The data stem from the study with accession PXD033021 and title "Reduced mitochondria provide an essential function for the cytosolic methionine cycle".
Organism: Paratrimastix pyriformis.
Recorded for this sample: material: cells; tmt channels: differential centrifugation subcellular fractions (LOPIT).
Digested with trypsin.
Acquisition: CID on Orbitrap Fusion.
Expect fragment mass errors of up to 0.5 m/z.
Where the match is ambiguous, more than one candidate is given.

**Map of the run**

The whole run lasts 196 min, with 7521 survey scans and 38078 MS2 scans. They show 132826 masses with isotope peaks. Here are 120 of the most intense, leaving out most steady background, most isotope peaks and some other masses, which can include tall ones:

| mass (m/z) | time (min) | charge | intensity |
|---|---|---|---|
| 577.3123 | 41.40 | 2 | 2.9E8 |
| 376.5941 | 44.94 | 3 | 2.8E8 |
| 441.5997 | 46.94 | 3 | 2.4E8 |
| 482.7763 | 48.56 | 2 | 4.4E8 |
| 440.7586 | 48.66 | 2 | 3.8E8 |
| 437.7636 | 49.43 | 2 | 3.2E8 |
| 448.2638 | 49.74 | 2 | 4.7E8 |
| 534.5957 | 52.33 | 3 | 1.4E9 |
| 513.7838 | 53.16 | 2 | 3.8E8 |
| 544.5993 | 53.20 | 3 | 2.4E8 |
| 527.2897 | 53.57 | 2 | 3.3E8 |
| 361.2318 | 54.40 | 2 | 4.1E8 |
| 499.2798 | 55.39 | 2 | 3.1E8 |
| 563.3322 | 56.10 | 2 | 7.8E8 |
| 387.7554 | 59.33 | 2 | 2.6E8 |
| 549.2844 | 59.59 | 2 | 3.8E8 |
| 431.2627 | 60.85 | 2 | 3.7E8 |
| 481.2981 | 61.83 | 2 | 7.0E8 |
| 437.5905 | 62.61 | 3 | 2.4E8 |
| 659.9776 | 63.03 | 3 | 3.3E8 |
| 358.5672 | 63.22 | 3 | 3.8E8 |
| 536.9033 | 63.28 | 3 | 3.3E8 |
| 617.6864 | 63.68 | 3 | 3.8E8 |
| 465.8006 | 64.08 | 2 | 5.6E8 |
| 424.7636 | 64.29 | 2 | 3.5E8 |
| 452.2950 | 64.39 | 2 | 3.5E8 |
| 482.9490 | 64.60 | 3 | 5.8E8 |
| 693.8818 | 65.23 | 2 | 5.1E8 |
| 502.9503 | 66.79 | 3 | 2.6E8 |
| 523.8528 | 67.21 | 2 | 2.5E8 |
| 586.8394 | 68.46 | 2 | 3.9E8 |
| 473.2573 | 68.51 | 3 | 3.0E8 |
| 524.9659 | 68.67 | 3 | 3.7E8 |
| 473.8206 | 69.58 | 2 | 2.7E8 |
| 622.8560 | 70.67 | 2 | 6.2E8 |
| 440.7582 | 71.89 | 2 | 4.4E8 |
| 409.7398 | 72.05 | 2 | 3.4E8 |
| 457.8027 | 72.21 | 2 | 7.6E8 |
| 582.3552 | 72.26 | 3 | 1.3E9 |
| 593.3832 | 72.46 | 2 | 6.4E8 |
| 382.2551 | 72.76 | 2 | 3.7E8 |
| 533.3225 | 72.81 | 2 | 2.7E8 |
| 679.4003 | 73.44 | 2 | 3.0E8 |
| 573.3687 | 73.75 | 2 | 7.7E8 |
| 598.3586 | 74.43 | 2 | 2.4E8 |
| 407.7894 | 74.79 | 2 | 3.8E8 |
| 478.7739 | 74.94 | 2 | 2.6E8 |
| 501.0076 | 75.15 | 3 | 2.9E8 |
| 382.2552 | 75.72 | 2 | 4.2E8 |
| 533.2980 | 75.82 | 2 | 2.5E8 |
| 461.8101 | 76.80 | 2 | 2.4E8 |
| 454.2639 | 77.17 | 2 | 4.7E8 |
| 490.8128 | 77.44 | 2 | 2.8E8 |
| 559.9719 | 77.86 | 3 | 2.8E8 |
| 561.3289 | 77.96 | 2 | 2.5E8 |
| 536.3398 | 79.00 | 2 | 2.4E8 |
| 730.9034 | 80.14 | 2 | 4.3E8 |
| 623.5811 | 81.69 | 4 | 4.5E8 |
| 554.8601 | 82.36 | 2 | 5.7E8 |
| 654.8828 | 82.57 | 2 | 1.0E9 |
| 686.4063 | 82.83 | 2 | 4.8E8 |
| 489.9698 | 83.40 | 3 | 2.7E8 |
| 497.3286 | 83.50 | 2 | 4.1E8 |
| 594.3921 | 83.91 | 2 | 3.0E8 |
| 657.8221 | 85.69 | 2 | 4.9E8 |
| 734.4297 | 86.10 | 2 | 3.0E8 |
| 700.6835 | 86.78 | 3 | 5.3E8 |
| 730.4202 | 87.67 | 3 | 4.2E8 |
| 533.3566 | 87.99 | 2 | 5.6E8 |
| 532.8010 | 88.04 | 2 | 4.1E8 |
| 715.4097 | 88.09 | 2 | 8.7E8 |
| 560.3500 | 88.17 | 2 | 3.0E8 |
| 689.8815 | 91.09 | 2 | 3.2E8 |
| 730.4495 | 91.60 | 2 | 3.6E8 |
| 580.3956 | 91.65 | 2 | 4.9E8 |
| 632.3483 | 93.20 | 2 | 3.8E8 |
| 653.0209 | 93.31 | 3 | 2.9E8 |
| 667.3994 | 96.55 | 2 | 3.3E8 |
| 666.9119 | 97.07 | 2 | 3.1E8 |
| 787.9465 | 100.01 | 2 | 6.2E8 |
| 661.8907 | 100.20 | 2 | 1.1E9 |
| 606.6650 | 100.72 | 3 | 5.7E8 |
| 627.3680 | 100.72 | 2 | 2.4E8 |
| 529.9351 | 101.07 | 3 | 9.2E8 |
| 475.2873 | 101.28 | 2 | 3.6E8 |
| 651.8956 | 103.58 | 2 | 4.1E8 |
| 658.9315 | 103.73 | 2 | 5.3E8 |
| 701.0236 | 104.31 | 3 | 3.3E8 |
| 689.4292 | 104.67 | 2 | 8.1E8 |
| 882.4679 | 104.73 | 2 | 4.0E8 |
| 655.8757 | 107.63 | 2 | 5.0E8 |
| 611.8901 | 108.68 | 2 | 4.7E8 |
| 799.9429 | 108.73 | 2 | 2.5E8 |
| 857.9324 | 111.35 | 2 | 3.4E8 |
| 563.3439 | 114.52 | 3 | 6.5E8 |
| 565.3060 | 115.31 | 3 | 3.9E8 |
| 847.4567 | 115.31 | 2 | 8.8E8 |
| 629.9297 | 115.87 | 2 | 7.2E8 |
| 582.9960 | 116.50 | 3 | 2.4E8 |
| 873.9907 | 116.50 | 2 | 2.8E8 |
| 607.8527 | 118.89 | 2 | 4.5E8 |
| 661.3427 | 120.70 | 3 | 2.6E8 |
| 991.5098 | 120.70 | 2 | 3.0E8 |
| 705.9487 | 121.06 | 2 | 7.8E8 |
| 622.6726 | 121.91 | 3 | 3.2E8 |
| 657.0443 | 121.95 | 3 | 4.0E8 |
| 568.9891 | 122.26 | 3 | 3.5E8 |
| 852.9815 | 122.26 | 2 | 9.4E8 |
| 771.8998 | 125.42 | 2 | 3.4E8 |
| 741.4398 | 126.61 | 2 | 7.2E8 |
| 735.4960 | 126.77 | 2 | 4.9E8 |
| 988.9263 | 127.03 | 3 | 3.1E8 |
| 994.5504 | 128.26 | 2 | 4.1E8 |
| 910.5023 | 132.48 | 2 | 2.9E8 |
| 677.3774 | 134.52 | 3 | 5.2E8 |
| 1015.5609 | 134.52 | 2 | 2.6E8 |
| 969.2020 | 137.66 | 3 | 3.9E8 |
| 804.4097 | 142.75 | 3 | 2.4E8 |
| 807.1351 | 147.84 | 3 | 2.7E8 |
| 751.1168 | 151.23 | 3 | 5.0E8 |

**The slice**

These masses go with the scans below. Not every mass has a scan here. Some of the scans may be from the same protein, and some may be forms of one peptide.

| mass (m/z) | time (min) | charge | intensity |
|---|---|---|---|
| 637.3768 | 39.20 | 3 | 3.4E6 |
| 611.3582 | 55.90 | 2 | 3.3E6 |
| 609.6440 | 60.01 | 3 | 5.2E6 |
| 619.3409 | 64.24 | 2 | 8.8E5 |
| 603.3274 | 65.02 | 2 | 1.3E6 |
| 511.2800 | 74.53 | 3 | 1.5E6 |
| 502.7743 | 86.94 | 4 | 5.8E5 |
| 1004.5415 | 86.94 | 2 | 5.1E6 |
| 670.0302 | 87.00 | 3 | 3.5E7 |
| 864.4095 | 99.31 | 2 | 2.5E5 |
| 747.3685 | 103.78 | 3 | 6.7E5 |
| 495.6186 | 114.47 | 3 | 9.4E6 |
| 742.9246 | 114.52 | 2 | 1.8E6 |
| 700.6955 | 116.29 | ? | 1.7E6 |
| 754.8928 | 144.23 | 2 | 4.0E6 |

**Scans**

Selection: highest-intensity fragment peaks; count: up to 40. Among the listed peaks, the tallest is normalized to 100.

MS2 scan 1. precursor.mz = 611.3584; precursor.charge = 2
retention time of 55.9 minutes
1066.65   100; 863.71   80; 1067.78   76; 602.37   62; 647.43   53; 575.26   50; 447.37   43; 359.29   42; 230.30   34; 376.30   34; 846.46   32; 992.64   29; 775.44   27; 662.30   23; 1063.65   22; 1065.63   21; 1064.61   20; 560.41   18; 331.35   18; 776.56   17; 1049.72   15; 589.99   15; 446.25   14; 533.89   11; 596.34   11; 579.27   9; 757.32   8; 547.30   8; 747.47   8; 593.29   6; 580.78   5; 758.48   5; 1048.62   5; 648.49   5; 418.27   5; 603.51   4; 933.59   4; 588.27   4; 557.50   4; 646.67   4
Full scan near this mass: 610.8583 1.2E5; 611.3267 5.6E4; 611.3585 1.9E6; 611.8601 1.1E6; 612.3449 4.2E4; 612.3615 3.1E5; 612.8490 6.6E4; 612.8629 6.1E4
Fragment assignments: y1 +K(tmt) at 376.30; y2 +A at 447.37; y3 +L at 560.41; y4 +S at 647.43; y6 +SE at 863.71; b1 +(tmt)-E at 359.29; b2 +S at 446.25; b3 +E at 575.26; b4 +S at 662.30; b5 +L at 775.44; b6 +A at 846.46; b5-H2O at 757.32; a1 at 331.35; a2 at 418.27; a3 at 547.30; a5 at 747.47; parent-H2O²⁺ at 602.37; y4 iso1 at 648.49
Match: (tmt)-ESESLAK(tmt)
Match confidence: high, 99%
Source protein: Heterogeneous nuclear ribonucleoprotein L (PAPYR_4141, A0ABQ8UKL2)

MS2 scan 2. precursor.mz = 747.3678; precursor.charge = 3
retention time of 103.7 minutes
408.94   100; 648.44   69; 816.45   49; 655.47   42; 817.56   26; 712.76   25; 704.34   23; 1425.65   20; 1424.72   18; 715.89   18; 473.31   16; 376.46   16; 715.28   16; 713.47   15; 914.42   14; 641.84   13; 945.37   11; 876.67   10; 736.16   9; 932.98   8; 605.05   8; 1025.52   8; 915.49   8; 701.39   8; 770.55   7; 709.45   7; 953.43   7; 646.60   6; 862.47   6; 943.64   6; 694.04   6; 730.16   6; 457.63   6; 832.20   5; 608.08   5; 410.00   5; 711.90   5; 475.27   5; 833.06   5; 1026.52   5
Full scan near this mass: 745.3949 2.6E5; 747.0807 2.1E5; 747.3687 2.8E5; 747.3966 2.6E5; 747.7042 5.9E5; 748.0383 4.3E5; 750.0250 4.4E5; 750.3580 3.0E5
Fragment assignments: y1 +K(tmt) at 376.46; y5 at 816.45; y5²⁺ at 408.94; y6 +E at 945.37; b3 +(tmt)-DGA at 473.31; b6 +PDF at 832.20; b10²⁺ at 648.44; b11 +E at 1424.72; b11²⁺ at 712.76; b15²⁺ at 932.98; y4-H2O at 701.39; y5 iso1 at 817.56; b11 iso1 at 1425.65
Match: (tmt)-DGAPDFDANYEPPVM(ox)K(tmt)
Match confidence: fairly high, 90%
Source protein: F-box domain-containing protein (PAPYR_180, A0ABQ8UV29)

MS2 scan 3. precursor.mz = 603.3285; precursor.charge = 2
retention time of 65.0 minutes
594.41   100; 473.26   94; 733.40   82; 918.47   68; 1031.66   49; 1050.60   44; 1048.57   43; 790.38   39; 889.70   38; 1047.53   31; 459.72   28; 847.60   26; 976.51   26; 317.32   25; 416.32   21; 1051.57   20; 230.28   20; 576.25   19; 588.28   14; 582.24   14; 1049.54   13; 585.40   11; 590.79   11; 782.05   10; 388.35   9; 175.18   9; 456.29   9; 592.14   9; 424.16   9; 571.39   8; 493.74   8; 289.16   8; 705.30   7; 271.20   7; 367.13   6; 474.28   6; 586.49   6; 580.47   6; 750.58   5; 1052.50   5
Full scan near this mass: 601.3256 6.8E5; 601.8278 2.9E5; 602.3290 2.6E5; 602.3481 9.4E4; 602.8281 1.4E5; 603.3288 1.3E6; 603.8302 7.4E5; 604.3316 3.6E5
Fragment assignments: y1 +R at 175.18; y6 at 733.40; y6²⁺ at 367.13; y7 +G at 790.38; y8 +V at 889.70; b1 +(tmt)-S at 317.32; b2 +V at 416.32; b6 at 847.60; b7 +A at 918.47; b8 +I at 1031.66; y2-NH3 at 271.20; y5-NH3 at 585.40; a1 at 289.16; a2 at 388.35; a5 at 705.30; y4-NH3 or b3-NH3 at 456.29; y4 or b3 at 473.26; parent-H2O²⁺ at 594.41
Match: (tmt)-SVGMENAIR
Match confidence: high, 99%
Source protein: Coronin (PAPYR_8225, A0ABQ8UB24)

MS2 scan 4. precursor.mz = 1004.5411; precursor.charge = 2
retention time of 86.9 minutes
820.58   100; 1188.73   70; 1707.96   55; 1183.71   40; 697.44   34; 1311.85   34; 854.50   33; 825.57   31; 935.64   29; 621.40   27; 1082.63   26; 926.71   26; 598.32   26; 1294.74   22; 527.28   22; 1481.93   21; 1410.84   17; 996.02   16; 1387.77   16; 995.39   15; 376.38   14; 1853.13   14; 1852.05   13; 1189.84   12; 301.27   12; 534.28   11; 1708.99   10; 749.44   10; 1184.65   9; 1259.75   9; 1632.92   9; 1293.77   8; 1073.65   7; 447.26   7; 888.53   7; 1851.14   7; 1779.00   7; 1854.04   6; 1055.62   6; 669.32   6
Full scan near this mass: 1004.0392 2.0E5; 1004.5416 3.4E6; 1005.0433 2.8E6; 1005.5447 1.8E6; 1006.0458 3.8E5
Fragment assignments: y1 +K(tmt) at 376.38; y2 +A at 447.26; y3 +S at 534.28; y4 +S at 621.40; y5 +Q at 749.44; y6 +A at 820.58; y7 +D at 935.64; y8 +F at 1082.63; y9 +T at 1183.71; y10 +Q at 1311.85; y11 +V at 1410.84; y12 +A at 1481.93; y14 +PE at 1707.96; y14²⁺ at 854.50; b1 +(tmt)-A at 301.27; b3 +PE at 527.28; b4 +A at 598.32; b5 +V at 697.44; b6 +Q at 825.57; b7 +T at 926.71; b8 +F at 1073.65; b9 +D at 1188.73; b10 +A at 1259.75; b11 +Q at 1387.77; b14 +SSA at 1632.92; y10-H2O at 1293.77; y10-NH3 at 1294.74; b8-H2O at 1055.62; a5 at 669.32; parent-H2O²⁺ at 995.39; y9 iso1 at 1184.65; b9 iso1 at 1189.84; y14 iso1 at 1708.99
Match: (tmt)-APEAVQTFDAQSSAK(tmt)
Match confidence: high, 99%
Source protein: Coronin (PAPYR_8225, A0ABQ8UB24)

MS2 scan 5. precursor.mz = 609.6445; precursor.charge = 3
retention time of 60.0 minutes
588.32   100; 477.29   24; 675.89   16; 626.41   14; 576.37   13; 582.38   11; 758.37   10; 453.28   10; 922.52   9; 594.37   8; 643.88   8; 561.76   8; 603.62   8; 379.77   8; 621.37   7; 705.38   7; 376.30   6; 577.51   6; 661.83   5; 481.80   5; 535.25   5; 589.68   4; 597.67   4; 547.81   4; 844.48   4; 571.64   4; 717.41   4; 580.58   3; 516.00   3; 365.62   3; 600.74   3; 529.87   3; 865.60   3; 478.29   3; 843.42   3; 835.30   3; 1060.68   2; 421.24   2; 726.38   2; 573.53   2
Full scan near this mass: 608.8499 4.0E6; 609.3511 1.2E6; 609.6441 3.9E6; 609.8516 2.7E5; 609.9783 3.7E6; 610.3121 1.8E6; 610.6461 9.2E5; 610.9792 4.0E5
Fragment assignments: y1 +K(tmt) at 376.30; y2 +T at 477.29; y3 +V at 576.37; y4 +E at 705.38; y6 +GC(cam) at 922.52; y7²⁺ +M(ox) at 535.25; b3 +(tmt)-YID at 621.37; b4 +H at 758.37; b4²⁺ at 379.77; b5²⁺ +M(ox) at 453.28; b6²⁺ +G at 481.80; b7²⁺ +C(cam) at 561.76; b8²⁺ +E at 626.41; b9²⁺ +V at 675.89; b10²⁺ +T at 726.38; y3 iso1 at 577.51
Match: (tmt)-YIDHM(ox)GC(cam)EVTK(tmt)
Match confidence: high, 99%
Source protein: Coronin (PAPYR_8225, A0ABQ8UB24)

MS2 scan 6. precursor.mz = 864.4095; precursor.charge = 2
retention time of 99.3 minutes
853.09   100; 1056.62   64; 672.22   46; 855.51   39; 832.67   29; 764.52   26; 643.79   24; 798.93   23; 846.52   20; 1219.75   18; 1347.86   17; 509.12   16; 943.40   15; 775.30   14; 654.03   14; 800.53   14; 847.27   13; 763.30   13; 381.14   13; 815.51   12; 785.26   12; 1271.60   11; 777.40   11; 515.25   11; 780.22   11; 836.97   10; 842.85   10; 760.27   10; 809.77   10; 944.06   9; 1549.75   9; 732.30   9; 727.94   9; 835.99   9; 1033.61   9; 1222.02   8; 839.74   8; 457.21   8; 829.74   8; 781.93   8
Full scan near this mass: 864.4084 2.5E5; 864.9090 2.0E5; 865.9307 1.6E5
Fragment assignments: y3 +DSC(cam) at 381.14; y4 +Q at 509.12; y5 +Y at 672.22; y6 +I at 785.26; b3 +(tmt)-TAL at 515.25; b6 +DGQ at 815.51; b7 +Q at 943.40; b8 +I at 1056.62; b9 +Y at 1219.75; b10 +Q at 1347.86; b12 +DS at 1549.75; parent-H2O²⁺ at 855.51
Match: (tmt)-TALDGQQIYQDSC(cam)
Match confidence: high, 99%
Source protein: Heterogeneous nuclear ribonucleoprotein L (PAPYR_4141, A0ABQ8UKL2)

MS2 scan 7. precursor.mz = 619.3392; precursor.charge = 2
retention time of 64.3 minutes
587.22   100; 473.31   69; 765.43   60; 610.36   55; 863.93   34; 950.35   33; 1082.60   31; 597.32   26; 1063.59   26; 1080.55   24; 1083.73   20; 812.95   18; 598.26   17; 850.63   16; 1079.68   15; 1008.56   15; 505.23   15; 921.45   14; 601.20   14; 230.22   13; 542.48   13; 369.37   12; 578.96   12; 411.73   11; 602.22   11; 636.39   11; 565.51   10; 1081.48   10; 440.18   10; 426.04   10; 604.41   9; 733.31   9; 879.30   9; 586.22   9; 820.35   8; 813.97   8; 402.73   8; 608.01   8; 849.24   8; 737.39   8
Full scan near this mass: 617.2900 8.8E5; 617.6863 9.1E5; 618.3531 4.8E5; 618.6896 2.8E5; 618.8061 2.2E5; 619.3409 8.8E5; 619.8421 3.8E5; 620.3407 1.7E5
Fragment assignments: y5 at 473.31; y8 +FAE at 820.35; y9 +T at 921.45; b4 at 636.39; b5 +E at 765.43; b7 +GG at 879.30; b8 +A at 950.35; b9 +I at 1063.59; a5 at 737.39; parent-H2O²⁺ at 610.36
Match: (tmt)-STFAEGGAIR
Match confidence: high, 99%
Source protein: Coronin (PAPYR_8225, A0ABQ8UB24)

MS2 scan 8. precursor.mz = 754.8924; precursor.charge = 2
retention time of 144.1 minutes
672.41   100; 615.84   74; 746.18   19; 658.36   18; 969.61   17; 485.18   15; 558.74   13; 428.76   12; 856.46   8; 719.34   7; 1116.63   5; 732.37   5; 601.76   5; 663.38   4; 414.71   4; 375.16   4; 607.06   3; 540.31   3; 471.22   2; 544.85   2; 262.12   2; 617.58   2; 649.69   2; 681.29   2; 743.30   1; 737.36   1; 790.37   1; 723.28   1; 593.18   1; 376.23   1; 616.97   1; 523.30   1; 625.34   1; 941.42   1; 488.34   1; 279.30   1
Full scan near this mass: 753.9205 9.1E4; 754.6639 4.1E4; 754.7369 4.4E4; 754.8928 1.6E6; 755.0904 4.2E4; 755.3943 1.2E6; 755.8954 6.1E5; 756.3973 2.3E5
Fragment assignments: y2 +LF at 279.30; y4 +FN at 540.31; b4 at 719.34; b5 +H at 856.46; b5²⁺ at 428.76; b6 +I at 969.61; b6²⁺ at 485.18; b7 +F at 1116.63; b7²⁺ at 558.74; b8²⁺ +N at 615.84; b9²⁺ +L at 672.41; y2-NH3 at 262.12; y3-H2O at 375.16; b9-H2O²⁺ at 663.38; parent-H2O²⁺ at 746.18
Match: (tmt)-LTC(cam)DHIFNLF
Match confidence: high, 99%
Source protein: Heterogeneous nuclear ribonucleoprotein L (PAPYR_4141, A0ABQ8UKL2)

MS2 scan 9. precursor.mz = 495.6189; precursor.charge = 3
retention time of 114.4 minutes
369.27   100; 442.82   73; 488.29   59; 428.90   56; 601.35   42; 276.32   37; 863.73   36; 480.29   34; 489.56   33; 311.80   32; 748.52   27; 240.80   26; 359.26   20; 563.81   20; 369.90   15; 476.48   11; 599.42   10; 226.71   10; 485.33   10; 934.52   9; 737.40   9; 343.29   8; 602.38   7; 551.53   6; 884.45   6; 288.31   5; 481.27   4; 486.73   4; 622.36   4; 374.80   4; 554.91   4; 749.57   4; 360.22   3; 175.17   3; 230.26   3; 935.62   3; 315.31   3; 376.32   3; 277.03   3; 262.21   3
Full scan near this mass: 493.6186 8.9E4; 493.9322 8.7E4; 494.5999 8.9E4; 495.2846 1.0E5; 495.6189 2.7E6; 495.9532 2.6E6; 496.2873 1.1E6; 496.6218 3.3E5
Fragment assignments: y1 +R at 175.17; y2 +L at 288.31; y3 +A at 359.26; y4 +E at 488.29; y5 +L at 601.35; y6 +F at 748.52; y6²⁺ at 374.80; y8 +AD at 934.52; b1 +(tmt)-L at 343.29; b2 +H at 480.29; b2²⁺ at 240.80; b3²⁺ +A at 276.32; b4 +A at 622.36; b4²⁺ at 311.80; b5 +D at 737.40; b5²⁺ at 369.27; b6 +F at 884.45; b6²⁺ at 442.82; b8²⁺ +LE at 563.81; b9²⁺ +A at 599.42; b8-H2O²⁺ at 554.91; a1 at 315.31; parent-H2O³⁺ at 489.56; b2 iso1 at 481.27; y5 iso1 at 602.38; y6 iso1 at 749.57; y8 iso1 at 935.62
Match: (tmt)-LHAADFLEALR
Match confidence: high, 99%
Source protein: F-box domain-containing protein (PAPYR_180, A0ABQ8UV29)

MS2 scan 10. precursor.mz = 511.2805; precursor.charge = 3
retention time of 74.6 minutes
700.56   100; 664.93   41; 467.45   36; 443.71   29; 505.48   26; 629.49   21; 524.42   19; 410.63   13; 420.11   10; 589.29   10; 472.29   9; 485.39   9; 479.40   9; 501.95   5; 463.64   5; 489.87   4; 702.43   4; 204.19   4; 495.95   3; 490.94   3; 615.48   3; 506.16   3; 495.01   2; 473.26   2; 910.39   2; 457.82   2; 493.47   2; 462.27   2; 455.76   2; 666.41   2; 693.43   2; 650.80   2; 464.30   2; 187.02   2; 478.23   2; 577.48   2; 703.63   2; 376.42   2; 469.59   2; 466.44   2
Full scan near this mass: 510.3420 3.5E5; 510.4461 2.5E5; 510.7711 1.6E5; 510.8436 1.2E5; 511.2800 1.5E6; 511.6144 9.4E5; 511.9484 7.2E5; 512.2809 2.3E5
Fragment assignments: y2 +AN at 204.19; y5 +PLA at 485.39; y7 +AH at 693.43; y9²⁺ +LH at 472.29; b3 +(tmt)-VME at 589.29; b4 +L at 702.43; b6 +HA at 910.39; b7²⁺ +H at 524.42; b9²⁺ +PL at 629.49; b10²⁺ +A at 664.93; b10³⁺ at 443.71; b11²⁺ +A at 700.56; b11³⁺ at 467.45; b9³⁺ or b5²⁺ at 420.11; parent-H2O³⁺ at 505.48
Match: (tmt)-VMELHAHPLAAN
Match confidence: high, 99%
Source protein: Coronin (PAPYR_8225, A0ABQ8UB24)

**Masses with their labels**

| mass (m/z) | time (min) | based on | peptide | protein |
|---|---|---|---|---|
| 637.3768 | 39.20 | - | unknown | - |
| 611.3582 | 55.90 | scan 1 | (tmt)-ESESLAK(tmt) | Heterogeneous nuclear ribonucleoprotein L (A0ABQ8UKL2) |
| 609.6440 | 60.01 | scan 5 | (tmt)-YIDHM(ox)GC(cam)EVTK(tmt) | Coronin (A0ABQ8UB24) |
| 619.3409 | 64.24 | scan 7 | (tmt)-STFAEGGAIR | Coronin (A0ABQ8UB24) |
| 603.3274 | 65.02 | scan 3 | (tmt)-SVGMENAIR | Coronin (A0ABQ8UB24) |
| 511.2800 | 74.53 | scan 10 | (tmt)-VMELHAHPLAAN | Coronin (A0ABQ8UB24) |
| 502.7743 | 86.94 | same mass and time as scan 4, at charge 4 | (tmt)-APEAVQTFDAQSSAK(tmt) | Coronin (A0ABQ8UB24) |
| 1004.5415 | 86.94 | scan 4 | (tmt)-APEAVQTFDAQSSAK(tmt) | Coronin (A0ABQ8UB24) |
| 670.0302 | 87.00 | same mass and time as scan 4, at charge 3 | (tmt)-APEAVQTFDAQSSAK(tmt) | Coronin (A0ABQ8UB24) |
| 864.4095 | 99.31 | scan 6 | (tmt)-TALDGQQIYQDSC(cam) | Heterogeneous nuclear ribonucleoprotein L (A0ABQ8UKL2) |
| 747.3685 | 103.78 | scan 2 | (tmt)-DGAPDFDANYEPPVM(ox)K(tmt) | F-box domain-containing protein (A0ABQ8UV29) |
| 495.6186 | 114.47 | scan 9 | (tmt)-LHAADFLEALR | F-box domain-containing protein (A0ABQ8UV29) |
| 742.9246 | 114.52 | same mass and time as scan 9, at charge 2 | (tmt)-LHAADFLEALR | F-box domain-containing protein (A0ABQ8UV29) |
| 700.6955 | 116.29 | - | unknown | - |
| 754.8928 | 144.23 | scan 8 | (tmt)-LTC(cam)DHIFNLF | Heterogeneous nuclear ribonucleoprotein L (A0ABQ8UKL2) |

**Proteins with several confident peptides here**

- Scans 1, 6 and 8: 3 peptides of Heterogeneous nuclear ribonucleoprotein L (PAPYR_4141, A0ABQ8UKL2). These scans cover residues 176-188, 330-339 and 400-406 of its 530 residues.
- Scans 2 and 9: 2 peptides of F-box domain-containing protein (PAPYR_180, A0ABQ8UV29). These scans cover residues 7-22 and 611-621 of its 2079 residues.
- Scans 3, 4, 5, 7 and 10: 5 peptides of Coronin (PAPYR_8225, A0ABQ8UB24). These scans cover residues 177-188, 192-200, 249-263, 350-359 and 368-378 of its 513 residues.